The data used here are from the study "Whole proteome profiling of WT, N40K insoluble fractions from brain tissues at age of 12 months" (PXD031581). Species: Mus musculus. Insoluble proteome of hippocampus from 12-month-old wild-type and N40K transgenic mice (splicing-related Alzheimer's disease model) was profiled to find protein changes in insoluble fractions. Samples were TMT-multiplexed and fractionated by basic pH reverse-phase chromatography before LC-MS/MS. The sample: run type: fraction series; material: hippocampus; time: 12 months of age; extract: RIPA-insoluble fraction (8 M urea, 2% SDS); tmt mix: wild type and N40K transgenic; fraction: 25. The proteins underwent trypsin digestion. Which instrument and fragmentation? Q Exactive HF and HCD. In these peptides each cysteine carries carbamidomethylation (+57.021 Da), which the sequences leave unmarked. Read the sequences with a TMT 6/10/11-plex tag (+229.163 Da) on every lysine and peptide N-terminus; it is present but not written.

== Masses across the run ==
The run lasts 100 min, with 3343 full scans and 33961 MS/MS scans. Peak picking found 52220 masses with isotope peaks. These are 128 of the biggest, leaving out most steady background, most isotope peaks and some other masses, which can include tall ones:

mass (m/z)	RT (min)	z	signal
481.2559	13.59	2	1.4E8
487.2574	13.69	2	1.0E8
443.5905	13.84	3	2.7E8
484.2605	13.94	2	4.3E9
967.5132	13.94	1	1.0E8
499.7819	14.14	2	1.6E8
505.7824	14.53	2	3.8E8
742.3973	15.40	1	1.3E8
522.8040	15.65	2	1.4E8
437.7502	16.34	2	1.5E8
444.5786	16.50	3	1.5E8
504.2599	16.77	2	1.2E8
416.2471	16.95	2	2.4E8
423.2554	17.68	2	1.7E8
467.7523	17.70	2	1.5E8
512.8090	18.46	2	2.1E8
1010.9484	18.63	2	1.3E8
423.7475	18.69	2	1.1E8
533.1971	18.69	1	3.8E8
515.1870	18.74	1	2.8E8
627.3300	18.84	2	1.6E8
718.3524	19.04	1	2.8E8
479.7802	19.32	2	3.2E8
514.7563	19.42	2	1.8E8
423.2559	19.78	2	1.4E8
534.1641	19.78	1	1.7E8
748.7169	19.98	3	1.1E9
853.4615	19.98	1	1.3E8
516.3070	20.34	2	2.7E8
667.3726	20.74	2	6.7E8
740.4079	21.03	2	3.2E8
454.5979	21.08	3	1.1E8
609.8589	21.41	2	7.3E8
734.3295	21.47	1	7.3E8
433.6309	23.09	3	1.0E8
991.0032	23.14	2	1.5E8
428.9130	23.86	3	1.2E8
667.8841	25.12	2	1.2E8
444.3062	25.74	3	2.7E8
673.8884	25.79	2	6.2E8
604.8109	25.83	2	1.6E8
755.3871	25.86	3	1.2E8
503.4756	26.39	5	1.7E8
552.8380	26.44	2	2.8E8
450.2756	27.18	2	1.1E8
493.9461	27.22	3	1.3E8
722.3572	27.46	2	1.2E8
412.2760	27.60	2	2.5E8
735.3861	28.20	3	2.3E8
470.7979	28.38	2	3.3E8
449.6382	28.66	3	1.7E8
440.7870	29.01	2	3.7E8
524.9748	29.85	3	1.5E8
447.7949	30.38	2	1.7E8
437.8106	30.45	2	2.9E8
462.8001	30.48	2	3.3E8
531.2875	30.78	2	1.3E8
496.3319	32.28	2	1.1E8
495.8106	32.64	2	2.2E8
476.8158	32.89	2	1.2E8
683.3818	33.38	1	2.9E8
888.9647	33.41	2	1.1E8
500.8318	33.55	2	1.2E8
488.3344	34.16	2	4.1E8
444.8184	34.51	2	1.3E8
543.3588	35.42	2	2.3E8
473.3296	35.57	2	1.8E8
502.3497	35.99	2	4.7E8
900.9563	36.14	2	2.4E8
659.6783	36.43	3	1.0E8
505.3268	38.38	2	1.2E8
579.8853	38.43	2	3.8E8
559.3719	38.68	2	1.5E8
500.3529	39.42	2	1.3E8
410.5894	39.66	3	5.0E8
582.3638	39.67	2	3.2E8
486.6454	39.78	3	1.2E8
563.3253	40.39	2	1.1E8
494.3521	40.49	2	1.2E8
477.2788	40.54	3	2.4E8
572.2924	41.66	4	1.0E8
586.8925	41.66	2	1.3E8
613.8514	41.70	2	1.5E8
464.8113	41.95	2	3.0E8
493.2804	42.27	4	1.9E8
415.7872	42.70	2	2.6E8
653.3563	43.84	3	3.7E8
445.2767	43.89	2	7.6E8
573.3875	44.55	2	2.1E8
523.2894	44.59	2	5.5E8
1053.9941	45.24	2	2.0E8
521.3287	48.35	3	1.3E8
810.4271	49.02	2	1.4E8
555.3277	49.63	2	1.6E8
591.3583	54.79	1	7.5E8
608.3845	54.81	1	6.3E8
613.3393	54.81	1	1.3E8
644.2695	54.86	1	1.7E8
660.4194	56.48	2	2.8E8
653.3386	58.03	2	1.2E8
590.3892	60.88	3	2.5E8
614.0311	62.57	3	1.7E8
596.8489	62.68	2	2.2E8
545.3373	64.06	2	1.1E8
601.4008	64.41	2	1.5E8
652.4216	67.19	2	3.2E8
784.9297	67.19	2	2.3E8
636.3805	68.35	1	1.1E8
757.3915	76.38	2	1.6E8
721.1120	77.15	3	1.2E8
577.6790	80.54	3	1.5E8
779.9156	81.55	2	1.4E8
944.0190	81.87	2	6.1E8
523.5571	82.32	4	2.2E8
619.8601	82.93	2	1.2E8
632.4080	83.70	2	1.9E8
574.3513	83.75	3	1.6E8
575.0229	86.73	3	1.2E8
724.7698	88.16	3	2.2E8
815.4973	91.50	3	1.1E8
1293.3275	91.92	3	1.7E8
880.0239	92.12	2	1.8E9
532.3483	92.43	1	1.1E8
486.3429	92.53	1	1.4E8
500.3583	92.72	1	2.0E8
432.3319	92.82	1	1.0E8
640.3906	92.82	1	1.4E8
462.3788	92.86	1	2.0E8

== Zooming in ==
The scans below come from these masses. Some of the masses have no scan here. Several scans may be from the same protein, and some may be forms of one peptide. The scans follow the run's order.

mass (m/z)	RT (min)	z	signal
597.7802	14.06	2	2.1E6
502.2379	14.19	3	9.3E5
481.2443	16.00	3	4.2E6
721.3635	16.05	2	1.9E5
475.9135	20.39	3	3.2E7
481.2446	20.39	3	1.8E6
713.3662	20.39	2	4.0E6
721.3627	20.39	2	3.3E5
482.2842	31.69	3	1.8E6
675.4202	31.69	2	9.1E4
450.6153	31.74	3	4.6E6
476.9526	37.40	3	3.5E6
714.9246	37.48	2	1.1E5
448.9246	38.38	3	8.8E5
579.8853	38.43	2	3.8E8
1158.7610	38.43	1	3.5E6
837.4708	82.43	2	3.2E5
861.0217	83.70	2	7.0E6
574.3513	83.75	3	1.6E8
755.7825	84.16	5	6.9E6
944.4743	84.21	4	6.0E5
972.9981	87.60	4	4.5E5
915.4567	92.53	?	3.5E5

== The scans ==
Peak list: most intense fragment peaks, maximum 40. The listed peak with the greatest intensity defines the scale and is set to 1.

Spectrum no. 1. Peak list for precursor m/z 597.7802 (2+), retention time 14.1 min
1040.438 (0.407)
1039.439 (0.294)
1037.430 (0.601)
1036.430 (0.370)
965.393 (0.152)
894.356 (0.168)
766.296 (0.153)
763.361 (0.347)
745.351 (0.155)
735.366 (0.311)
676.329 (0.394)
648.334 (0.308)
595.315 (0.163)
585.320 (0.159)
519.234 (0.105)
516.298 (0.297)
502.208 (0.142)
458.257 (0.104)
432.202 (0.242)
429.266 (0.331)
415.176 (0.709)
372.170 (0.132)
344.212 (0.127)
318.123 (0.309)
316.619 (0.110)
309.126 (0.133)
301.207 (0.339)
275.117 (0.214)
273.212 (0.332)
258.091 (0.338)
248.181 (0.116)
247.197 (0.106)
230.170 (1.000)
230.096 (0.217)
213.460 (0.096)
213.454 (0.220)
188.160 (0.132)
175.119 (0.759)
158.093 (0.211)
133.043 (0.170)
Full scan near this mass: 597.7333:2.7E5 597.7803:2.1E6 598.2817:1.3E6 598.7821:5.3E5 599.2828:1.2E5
Interpreted peaks: 133.04 immonium C(cam) | 158.09 y1-NH3 | 175.12 y1 | 230.10 internal PC-CO | 230.17 tag ion | 258.09 internal PC | 273.21 a1 | 301.21 b1 | 318.12 y2-NH3 | 415.18 y3-NH3 | 429.27 b2 | 432.20 y3 | 502.21 y4-NH3 | 516.30 b3 | 519.23 y4 | 648.33 a4 | 676.33 b4 | 735.37 a5 | 745.35 b5-H2O | 763.36 b5 | 766.30 y6 | 894.36 y7
Sequence: AQSCSPCR (prob. 99%)
Source protein: Adenomatous polyposis coli protein 2 (Apc2, Q9Z1K7)

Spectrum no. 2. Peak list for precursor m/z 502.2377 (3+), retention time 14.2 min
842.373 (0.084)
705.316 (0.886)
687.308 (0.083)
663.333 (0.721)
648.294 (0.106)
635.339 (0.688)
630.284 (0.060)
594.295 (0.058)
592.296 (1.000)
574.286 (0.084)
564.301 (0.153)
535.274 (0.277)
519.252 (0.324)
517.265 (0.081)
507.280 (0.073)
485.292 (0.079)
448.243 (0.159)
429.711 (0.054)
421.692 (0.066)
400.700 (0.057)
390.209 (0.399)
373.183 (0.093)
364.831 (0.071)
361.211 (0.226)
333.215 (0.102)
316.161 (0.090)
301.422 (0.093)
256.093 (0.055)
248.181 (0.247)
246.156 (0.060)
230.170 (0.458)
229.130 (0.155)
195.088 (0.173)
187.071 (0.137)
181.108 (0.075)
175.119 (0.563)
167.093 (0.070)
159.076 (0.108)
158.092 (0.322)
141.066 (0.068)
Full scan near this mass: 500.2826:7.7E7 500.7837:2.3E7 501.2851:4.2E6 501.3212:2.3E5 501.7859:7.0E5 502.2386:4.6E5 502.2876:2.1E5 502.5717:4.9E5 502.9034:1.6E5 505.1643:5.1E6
Interpreted peaks: 141.07 internal SA-H2O | 158.09 y1-NH3 | 159.08 internal SA | 167.09 internal HG-CO | 175.12 y1 | 187.07 internal GE | 195.09 internal HG | 229.13 y2-NH3 | 230.17 tag ion | 246.16 y2 | 316.16 y3-NH3 | 333.22 a1 | 361.21 b1 | 373.18 y4-NH3 | 390.21 y4 | 400.70 b6++ | 421.69 y8++ | 448.24 b2 | 507.28 a3 | 517.27 b3-H2O | 519.25 y5 | 535.27 b3 | 564.30 a4 | 574.29 b4-H2O | 592.30 b4 | 630.28 b11++ | 635.34 a5 | 648.29 y6 | 663.33 b5 | 687.31 y7-H2O | 705.32 y7 | 842.37 y8
Sequence: MSSGAHGEEGSAR (prob. 99%)
Source protein: Cytochrome c oxidase subunit 6A1, mitochondrial (Cox6a1, P43024)

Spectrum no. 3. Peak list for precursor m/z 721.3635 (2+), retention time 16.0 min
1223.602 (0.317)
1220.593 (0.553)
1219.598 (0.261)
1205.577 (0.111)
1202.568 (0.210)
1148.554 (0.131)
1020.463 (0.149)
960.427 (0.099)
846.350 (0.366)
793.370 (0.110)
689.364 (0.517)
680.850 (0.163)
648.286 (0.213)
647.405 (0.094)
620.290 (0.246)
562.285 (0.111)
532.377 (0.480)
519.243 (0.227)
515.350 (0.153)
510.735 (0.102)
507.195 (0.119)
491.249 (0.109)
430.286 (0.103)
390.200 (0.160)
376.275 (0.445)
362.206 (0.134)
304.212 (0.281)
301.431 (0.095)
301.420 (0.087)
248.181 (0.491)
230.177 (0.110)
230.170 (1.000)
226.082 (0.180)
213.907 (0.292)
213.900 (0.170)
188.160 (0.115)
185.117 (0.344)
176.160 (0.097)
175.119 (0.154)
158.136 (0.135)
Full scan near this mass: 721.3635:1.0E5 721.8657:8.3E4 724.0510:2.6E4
Interpreted peaks: 230.17 tag ion | 362.21 a1 | 376.28 y1 | 390.20 b1 | 491.25 a2 | 515.35 y2-NH3 | 519.24 b2 | 532.38 y2 | 620.29 a3 | 647.41 y3 | 648.29 b3 | 689.36 parent-CH4SO++ | 846.35 b5-CH4SO
Sequence: CEEM[Oxidation]DRK (prob. 99%)
Source protein: V-type proton ATPase 116 kDa subunit a 1 (Atp6v0a1, Q9Z1G4)

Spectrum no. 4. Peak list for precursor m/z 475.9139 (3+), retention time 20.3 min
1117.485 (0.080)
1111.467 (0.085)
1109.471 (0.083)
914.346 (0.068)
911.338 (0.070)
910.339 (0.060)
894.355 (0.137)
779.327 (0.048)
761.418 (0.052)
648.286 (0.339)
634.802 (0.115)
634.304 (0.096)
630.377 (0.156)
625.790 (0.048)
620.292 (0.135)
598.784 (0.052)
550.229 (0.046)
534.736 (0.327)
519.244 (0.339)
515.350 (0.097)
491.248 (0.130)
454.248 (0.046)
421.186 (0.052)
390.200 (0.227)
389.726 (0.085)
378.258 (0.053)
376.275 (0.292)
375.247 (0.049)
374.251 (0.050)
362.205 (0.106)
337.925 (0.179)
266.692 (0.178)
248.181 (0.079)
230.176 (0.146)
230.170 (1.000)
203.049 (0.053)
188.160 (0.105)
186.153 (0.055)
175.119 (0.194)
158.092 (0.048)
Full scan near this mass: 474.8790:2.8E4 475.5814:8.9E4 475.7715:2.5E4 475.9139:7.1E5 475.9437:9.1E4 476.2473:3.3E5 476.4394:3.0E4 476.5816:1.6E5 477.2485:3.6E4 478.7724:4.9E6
Against scan 3, this peptide measures about 15.99 Da lighter. The peaks in common include that scan's b1, b2, b3 and y1.
Interpreted peaks: 230.17 tag ion | 266.69 y2++ | 362.21 a1 | 376.28 y1 | 389.73 y4++ | 390.20 b1 | 454.25 y5++ | 491.25 a2 | 515.35 y2-NH3 | 519.24 b2 | 620.29 a3 | 630.38 y3-NH3 | 648.29 b3 | 761.42 y4-NH3 | 779.33 b4 | 894.36 b5
Sequence: CEEMDRK (prob. 99%)
Source protein: V-type proton ATPase 116 kDa subunit a 1 (Atp6v0a1, Q9Z1G4)

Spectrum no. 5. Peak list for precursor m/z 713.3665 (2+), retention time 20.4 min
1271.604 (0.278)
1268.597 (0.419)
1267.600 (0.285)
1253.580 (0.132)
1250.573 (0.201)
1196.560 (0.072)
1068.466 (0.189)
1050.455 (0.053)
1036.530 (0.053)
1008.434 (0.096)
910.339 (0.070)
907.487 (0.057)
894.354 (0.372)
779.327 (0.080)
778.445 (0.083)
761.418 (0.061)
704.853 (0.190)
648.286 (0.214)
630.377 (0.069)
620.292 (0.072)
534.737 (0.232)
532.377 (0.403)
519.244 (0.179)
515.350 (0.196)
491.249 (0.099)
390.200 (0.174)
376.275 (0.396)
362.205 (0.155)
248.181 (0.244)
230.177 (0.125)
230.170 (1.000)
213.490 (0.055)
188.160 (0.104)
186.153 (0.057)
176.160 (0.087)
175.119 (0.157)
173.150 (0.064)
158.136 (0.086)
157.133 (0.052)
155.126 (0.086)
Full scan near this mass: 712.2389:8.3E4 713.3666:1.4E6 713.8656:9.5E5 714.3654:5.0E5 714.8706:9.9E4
Same neutral mass as scan 4, at another charge and at about the same time. Recurring here: scan 4's b1, b2, b3, b4, b5 and y1.
Interpreted peaks: 230.17 tag ion | 362.21 a1 | 376.28 y1 | 390.20 b1 | 491.25 a2 | 515.35 y2-NH3 | 519.24 b2 | 532.38 y2 | 620.29 a3 | 630.38 y3-NH3 | 648.29 b3 | 704.85 parent-NH3++ | 761.42 y4-NH3 | 778.45 y4 | 779.33 b4 | 894.35 b5 | 907.49 y5 | 1036.53 y6 | 1050.46 b6
Sequence: CEEMDRK (prob. 99%)
Source protein: V-type proton ATPase 116 kDa subunit a 1 (Atp6v0a1, Q9Z1G4)

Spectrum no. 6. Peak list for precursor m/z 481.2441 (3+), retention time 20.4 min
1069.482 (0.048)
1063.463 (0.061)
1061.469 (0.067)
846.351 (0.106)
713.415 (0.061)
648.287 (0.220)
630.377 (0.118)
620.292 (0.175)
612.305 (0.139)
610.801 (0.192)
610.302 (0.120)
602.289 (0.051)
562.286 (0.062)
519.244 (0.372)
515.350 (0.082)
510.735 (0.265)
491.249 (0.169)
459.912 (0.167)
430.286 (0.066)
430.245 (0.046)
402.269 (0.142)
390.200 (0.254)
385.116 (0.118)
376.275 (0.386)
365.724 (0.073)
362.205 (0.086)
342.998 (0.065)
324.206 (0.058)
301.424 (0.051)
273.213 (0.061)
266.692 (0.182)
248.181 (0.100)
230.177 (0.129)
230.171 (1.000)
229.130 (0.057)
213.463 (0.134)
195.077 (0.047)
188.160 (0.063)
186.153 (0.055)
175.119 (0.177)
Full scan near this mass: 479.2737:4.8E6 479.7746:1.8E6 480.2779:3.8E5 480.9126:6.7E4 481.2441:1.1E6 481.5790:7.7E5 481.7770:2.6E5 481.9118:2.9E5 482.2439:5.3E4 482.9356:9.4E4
The same neutral mass as scan 3, in a different charge state, but 4 min later. Recurring here: scan 3's b1, b2, b3 and y1.
Interpreted peaks: 230.17 tag ion | 266.69 y2++ | 324.21 y3++ | 362.21 a1 | 376.28 y1 | 390.20 b1 | 459.91 parent-CH4SO+++ | 491.25 a2 | 515.35 y2-NH3 | 519.24 b2 | 620.29 a3 | 630.38 y3-NH3 | 648.29 b3 | 846.35 b5-CH4SO
Sequence: CEEM[Oxidation]DRK (prob. 99%)
Source protein: V-type proton ATPase 116 kDa subunit a 1 (Atp6v0a1, Q9Z1G4)

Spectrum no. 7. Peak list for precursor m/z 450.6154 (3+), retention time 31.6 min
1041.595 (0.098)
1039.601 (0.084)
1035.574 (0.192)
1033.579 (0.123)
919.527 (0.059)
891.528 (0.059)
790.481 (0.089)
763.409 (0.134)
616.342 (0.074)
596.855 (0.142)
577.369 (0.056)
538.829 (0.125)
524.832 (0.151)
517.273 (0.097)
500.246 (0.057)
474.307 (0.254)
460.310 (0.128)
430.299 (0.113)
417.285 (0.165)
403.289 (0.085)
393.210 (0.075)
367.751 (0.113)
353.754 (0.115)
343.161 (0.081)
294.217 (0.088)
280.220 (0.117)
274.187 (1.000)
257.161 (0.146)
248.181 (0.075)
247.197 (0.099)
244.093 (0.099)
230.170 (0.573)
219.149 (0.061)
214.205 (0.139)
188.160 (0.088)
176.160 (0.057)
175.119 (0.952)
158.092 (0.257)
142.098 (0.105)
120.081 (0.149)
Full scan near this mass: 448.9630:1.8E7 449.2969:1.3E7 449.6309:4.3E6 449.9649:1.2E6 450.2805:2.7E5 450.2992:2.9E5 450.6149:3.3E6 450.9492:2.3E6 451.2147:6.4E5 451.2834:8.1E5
Interpreted peaks: 120.08 immonium F | 158.09 y1-NH3 | 175.12 y1 | 230.17 tag ion | 244.09 internal NE | 257.16 y2-NH3 | 274.19 y2 | 294.22 b1++ | 343.16 internal VNE | 367.75 b2++ | 417.29 b3++ | 474.31 b4++ | 500.25 y4-NH3 | 517.27 y4 | 538.83 b5++ | 616.34 y5 | 763.41 y6
Sequence: KFVNEVR (prob. 99%)
Source protein: V-type proton ATPase 116 kDa subunit a 1 (Atp6v0a1, Q9Z1G4) (or a close relative)

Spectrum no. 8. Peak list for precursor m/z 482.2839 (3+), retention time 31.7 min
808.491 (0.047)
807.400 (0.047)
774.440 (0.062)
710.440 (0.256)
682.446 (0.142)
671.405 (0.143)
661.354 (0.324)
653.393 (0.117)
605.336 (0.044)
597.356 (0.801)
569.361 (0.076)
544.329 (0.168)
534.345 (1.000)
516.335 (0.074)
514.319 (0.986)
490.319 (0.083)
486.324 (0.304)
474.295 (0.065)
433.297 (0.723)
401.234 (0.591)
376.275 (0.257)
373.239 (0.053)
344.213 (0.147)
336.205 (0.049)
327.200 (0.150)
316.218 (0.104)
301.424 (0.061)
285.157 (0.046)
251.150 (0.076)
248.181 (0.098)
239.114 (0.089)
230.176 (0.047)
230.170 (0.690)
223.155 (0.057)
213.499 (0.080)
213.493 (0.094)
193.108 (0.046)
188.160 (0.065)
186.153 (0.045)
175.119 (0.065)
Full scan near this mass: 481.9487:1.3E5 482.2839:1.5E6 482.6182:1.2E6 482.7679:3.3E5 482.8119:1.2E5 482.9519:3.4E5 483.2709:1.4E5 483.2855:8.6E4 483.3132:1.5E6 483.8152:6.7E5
Interpreted peaks: 223.16 internal LH-CO | 230.17 tag ion | 239.11 internal HT | 251.15 internal LH | 316.22 a1 | 327.20 y4-H2O++ | 336.21 y4++ | 344.21 b1 | 373.24 a2 | 376.28 y1 | 401.23 b2 | 433.30 y2 | 486.32 a3 | 514.32 b3 | 516.34 y3-H2O | 534.35 y3 | 597.36 b4-CH4SO | 653.39 y4-H2O | 661.35 b4 | 671.41 y4 | 710.44 b5-CH4SO | 774.44 b5
Sequence: NGLM[Oxidation]LHTGK (prob. 99%)
Source protein: Neurexin-2 (Nrxn2, E9Q7X7) (or a close relative)

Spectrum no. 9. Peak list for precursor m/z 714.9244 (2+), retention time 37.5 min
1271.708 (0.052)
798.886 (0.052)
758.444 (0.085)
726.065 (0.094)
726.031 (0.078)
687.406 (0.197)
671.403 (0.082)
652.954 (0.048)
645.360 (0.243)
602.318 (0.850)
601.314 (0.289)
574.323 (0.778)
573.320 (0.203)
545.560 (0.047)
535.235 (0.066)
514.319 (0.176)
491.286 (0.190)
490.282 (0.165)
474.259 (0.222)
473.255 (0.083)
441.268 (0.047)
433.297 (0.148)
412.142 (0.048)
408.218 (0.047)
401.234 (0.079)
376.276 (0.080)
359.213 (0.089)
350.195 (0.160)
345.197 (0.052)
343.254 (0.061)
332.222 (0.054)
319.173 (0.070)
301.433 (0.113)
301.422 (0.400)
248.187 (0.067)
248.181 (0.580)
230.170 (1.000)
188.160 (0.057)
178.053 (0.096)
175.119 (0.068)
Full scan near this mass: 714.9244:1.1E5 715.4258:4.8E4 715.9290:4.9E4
Relative to scan 8, the neutral mass is about 16.00 Da lighter. Recurring here: scan 8's b2, b3, y1, y2 and y4. Moved by the same mass: that scan's b4 to 645.36, b5 to 758.44.
Interpreted peaks: 230.17 tag ion | 376.28 y1 | 401.23 b2 | 433.30 y2 | 514.32 b3 | 645.36 b4 | 671.40 y4 | 758.44 b5
Sequence: NGLMLHTGK (prob. 90%)
Source protein: Neurexin-2 (Nrxn2, E9Q7X7) (or a close relative)

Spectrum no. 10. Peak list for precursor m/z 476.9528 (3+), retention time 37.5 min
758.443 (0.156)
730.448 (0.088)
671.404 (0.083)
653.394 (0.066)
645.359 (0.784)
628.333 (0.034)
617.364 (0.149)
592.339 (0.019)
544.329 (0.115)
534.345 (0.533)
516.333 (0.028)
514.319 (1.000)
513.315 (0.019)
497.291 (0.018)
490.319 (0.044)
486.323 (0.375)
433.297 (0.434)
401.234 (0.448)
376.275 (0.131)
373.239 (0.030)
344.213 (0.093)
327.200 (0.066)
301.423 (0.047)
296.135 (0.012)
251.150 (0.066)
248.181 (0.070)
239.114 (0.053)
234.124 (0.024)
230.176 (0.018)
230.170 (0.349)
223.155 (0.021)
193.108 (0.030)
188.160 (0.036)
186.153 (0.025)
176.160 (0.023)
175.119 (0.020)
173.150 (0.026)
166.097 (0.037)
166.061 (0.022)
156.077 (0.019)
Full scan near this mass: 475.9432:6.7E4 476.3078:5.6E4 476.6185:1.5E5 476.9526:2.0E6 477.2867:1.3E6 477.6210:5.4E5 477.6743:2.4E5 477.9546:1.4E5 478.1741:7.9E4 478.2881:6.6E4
The same neutral mass as scan 9, in a different charge state and at about the same time. Recurring here: that scan's b2, b3, b4, b5, y1, y2 and y4.
Interpreted peaks: 223.16 internal LH-CO | 230.17 tag ion | 239.11 internal HT | 251.15 internal LH | 296.14 internal HTG | 327.20 y4-H2O++ | 344.21 b1 | 373.24 a2 | 376.28 y1 | 401.23 b2 | 433.30 y2 | 486.32 a3 | 497.29 b3-NH3 | 514.32 b3 | 516.33 y3-H2O | 534.35 y3 | 617.36 a4 | 628.33 b4-NH3 | 645.36 b4 | 653.39 y4-H2O | 671.40 y4 | 730.45 a5 | 758.44 b5
Sequence: NGLMLHTGK (prob. 99%)
Source protein: Neurexin-2 (Nrxn2, E9Q7X7) (or a close relative)

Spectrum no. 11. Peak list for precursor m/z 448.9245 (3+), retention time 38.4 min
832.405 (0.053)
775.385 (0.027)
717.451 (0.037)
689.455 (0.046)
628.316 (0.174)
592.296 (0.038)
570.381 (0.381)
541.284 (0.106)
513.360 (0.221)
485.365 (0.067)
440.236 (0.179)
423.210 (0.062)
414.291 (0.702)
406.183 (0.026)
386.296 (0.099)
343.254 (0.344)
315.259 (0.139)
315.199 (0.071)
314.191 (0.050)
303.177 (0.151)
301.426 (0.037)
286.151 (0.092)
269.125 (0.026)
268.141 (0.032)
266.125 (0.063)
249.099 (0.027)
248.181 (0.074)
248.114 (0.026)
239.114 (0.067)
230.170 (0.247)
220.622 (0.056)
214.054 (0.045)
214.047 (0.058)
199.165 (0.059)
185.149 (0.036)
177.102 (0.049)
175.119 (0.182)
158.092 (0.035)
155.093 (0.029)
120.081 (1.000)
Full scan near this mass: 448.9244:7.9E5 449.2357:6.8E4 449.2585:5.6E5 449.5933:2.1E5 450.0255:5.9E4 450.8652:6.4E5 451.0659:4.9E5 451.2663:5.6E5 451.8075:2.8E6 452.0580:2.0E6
Interpreted peaks: 120.08 immonium F | 158.09 y1-NH3 | 175.12 y1 | 220.62 y3++ | 230.17 tag ion | 239.11 internal TH | 266.13 internal HQ | 286.15 y2-NH3 | 303.18 y2 | 315.26 a1 | 343.25 b1 | 386.30 a2 | 414.29 b2 | 423.21 y3-NH3 | 440.24 y3 | 485.37 a3 | 513.36 b3 | 541.28 y4 | 570.38 b4 | 628.32 y5 | 689.46 a5 | 717.45 b5 | 775.39 y6 | 832.41 y7
Sequence: LAVGFSTHQR (prob. 99%)
Source protein: Neurexin-2 (Nrxn2, E9Q7X7)

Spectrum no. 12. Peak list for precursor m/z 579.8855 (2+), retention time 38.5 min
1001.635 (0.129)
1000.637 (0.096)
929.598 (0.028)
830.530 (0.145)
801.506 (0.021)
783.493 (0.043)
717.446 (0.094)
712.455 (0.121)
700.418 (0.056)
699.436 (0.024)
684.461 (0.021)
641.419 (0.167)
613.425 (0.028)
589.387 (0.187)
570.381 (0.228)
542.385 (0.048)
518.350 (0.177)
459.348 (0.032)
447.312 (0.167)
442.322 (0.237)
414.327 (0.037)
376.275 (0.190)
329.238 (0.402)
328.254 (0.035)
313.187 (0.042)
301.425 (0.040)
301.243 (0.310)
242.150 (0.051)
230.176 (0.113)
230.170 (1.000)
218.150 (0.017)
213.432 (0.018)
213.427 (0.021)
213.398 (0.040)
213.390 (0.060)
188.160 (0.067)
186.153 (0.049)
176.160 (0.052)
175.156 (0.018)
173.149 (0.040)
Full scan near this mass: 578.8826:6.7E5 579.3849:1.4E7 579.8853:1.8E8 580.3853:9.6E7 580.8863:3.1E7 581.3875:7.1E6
Interpreted peaks: 230.17 tag ion | 242.15 internal LQ | 301.24 a1 | 313.19 internal LQA | 329.24 b1 | 376.28 y1 | 414.33 a2 | 442.32 b2 | 447.31 y2 | 518.35 y3 | 542.39 a3 | 570.38 b3 | 589.39 y4 | 613.43 a4 | 641.42 b4 | 684.46 a5 | 700.42 y5-NH3 | 712.46 b5 | 717.45 y5 | 783.49 b6 | 830.53 y6
Sequence: VLQAAAK (prob. 99%)
Source protein: V-type proton ATPase 116 kDa subunit a 1 (Atp6v0a1, Q9Z1G4)

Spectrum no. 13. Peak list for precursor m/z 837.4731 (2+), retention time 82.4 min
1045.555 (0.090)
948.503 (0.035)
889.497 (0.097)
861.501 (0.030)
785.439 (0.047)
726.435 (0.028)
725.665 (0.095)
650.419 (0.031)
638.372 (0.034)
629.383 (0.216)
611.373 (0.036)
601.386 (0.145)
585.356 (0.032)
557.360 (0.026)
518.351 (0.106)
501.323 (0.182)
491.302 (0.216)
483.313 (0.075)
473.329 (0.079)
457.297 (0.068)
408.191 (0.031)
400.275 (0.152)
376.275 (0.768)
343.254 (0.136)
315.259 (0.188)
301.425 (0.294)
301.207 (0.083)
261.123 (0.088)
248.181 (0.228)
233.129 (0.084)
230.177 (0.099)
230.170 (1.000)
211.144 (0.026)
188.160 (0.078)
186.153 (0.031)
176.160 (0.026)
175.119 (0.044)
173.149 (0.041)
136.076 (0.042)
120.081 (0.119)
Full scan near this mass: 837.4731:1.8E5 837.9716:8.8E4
Interpreted peaks: 120.08 immonium F | 136.08 immonium Y | 230.17 tag ion | 233.13 internal PY-CO | 261.12 internal PY | 315.26 a1 | 343.25 b1 | 376.28 y1 | 400.28 b2 | 408.19 internal PYF | 473.33 a3 | 483.31 b3-H2O | 491.30 y2 | 501.32 b3 | 601.39 a4 | 611.37 b4-H2O | 629.38 b4 | 638.37 y3 | 726.44 b5 | 785.44 y4 | 861.50 a6 | 889.50 b6 | 948.50 y5 | 1045.56 y6
Sequence: LGTQPYFFN[Deamidated]K (prob. 99%)
Source protein: Metaxin-2 (Mtx2, O88441)

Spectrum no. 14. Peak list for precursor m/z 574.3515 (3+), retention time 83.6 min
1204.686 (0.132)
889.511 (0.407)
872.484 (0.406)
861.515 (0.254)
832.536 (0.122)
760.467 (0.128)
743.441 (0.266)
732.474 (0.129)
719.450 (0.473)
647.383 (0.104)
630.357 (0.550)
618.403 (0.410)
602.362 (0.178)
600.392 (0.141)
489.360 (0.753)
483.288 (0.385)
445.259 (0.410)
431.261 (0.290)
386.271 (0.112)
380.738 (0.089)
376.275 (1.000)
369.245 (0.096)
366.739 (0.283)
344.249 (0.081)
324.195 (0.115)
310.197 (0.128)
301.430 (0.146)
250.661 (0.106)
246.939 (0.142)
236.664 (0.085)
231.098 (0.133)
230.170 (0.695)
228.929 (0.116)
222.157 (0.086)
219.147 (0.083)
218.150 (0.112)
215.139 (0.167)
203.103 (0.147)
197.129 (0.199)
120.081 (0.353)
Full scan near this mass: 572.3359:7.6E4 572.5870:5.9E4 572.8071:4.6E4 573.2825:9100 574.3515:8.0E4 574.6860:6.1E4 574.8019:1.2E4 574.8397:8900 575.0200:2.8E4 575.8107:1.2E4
Interpreted peaks: 120.08 immonium F | 197.13 internal LT-H2O | 203.10 internal TE-CO | 215.14 internal LT | 230.17 tag ion | 231.10 internal TE | 250.66 b2++ | 324.20 b3++ | 376.28 y1 | 380.74 b4++ | 386.27 b1 | 445.26 b5++ | 483.29 b2-NH3 | 489.36 y2 | 600.39 y3-H2O | 602.36 y8-H2O++ | 618.40 y3 | 630.36 b3-NH3 | 647.38 b3 | 719.45 y4 | 732.47 a4 | 743.44 b4-NH3 | 760.47 b4 | 832.54 y5 | 861.52 a5 | 872.48 b5-NH3 | 889.51 b5
Sequence: RNFLELTELK (prob. 99%)
Source protein: V-type proton ATPase 116 kDa subunit a 1 (Atp6v0a1, Q9Z1G4)

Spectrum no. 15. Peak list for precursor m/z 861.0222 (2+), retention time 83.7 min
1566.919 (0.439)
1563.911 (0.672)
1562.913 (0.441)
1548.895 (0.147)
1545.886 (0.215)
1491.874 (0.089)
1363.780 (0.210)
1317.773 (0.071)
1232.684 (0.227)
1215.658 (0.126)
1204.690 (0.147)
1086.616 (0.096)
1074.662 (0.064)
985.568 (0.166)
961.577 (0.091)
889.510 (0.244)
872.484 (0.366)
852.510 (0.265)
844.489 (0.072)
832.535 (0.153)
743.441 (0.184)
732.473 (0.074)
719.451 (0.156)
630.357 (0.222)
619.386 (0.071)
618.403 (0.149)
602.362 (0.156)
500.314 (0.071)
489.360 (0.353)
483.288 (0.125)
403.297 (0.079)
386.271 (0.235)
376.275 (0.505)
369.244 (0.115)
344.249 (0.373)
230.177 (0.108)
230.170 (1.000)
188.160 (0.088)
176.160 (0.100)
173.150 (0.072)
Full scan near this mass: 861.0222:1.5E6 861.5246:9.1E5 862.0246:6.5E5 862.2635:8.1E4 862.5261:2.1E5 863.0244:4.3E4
Same neutral mass as scan 14, in a different charge state and at about the same time. Recurring here: that scan's b1, b5, y1, y2, y3, y4 and y5.
Interpreted peaks: 230.17 tag ion | 376.28 y1 | 386.27 b1 | 483.29 b2-NH3 | 489.36 y2 | 500.31 b2 | 602.36 y8-H2O++ | 618.40 y3 | 619.39 a3 | 630.36 b3-NH3 | 719.45 y4 | 743.44 b4-NH3 | 832.54 y5 | 852.51 parent-NH3++ | 872.48 b5-NH3 | 889.51 b5 | 961.58 y6 | 985.57 b6-NH3 | 1074.66 y7 | 1086.62 b7-NH3 | 1204.69 a8 | 1215.66 b8-NH3 | 1232.68 b8 | 1317.77 y9-H2O
Sequence: RNFLELTELK (prob. 99%)
Source protein: V-type proton ATPase 116 kDa subunit a 1 (Atp6v0a1, Q9Z1G4)

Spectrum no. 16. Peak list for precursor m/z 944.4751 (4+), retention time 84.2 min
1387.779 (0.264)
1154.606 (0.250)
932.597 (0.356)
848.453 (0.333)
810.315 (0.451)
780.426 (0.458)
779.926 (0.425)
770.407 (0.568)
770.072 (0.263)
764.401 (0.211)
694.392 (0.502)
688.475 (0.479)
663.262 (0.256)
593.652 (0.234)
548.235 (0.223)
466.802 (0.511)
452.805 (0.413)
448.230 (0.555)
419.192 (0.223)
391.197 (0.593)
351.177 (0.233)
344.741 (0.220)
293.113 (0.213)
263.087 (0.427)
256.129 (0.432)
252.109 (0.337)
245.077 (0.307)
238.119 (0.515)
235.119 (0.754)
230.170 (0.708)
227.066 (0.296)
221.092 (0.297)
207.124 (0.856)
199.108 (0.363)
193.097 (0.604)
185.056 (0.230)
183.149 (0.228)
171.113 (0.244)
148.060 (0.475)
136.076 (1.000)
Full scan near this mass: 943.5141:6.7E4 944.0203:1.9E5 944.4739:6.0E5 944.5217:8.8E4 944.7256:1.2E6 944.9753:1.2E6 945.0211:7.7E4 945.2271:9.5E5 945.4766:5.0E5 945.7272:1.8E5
Interpreted peaks: 136.08 immonium Y | 148.06 y1 | 230.17 tag ion | 238.12 internal PTG-H2O | 245.08 y2-H2O | 256.13 internal PTG | 263.09 y2 | 344.74 b2++ | 351.18 internal HVN | 419.19 internal PTGY | 448.23 internal NPHV | 466.80 b4++ | 548.24 internal PTGYE | 663.26 internal PTGYED | 688.48 b2 | 694.39 b8++ | 770.07 b16+++ | 770.41 b16+++ isotope | 779.93 b10++ | 780.43 b10++ isotope | 810.32 y7 | 848.45 b11++ | 932.60 b4 | 1154.61 b16++ | 1387.78 b8
Sequence: TKPFPWGDGNHTLFHNPHVNPLPTGYEDE (prob. 90%)
Source protein: Cytochrome c oxidase subunit 6A1, mitochondrial (Cox6a1, P43024)

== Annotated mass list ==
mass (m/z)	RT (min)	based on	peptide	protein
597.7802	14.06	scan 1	AQSCSPCR	Apc2
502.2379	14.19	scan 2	MSSGAHGEEGSAR	Cox6a1
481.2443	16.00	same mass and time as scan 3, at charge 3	CEEM[Oxidation]DRK	Atp6v0a1
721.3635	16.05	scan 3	CEEM[Oxidation]DRK	Atp6v0a1
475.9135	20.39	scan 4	CEEMDRK	Atp6v0a1
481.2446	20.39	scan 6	CEEM[Oxidation]DRK	Atp6v0a1
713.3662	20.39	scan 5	CEEMDRK	Atp6v0a1
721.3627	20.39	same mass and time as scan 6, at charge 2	CEEM[Oxidation]DRK	Atp6v0a1
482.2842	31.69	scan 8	NGLM[Oxidation]LHTGK	Nrxn2 (or a close relative)
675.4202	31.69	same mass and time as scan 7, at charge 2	KFVNEVR	Atp6v0a1 (or a close relative)
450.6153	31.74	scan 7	KFVNEVR	Atp6v0a1 (or a close relative)
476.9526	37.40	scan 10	NGLMLHTGK	Nrxn2 (or a close relative)
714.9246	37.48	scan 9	NGLMLHTGK	Nrxn2 (or a close relative)
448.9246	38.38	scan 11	LAVGFSTHQR	Nrxn2
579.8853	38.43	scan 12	VLQAAAK	Atp6v0a1
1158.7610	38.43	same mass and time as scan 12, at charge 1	VLQAAAK	Atp6v0a1
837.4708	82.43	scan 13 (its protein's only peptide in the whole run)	LGTQPYFFN[Deamidated]K	Mtx2 (rests on one peptide)
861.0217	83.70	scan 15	RNFLELTELK	Atp6v0a1
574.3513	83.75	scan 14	RNFLELTELK	Atp6v0a1
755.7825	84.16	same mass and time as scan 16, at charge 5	TKPFPWGDGNHTLFHNPHVNPLPTGYEDE	Cox6a1
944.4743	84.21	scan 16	TKPFPWGDGNHTLFHNPHVNPLPTGYEDE	Cox6a1
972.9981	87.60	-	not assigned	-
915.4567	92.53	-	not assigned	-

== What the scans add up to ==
- Scans 2 and 16: 2 peptides of Cytochrome c oxidase subunit 6A1, mitochondrial (Cox6a1, P43024). These scans cover residues 26-38 and 83-111 of its 111 residues.
- Scans 3, 4, 5, 6, 7, 12, 14 and 15: 4 peptides of V-type proton ATPase 116 kDa subunit a 1 (Atp6v0a1, Q9Z1G4). These scans cover residues 50-56, 58-64, 120-129 and 289-295 of its 839 residues. 1 of the peptides could also come from a close relative.
- Scans 8, 9, 10 and 11: 2 peptides of Neurexin-2 (Nrxn2, E9Q7X7). These scans cover residues 324-332 and 1165-1174 of its 1710 residues. 1 of the peptides could also come from a close relative.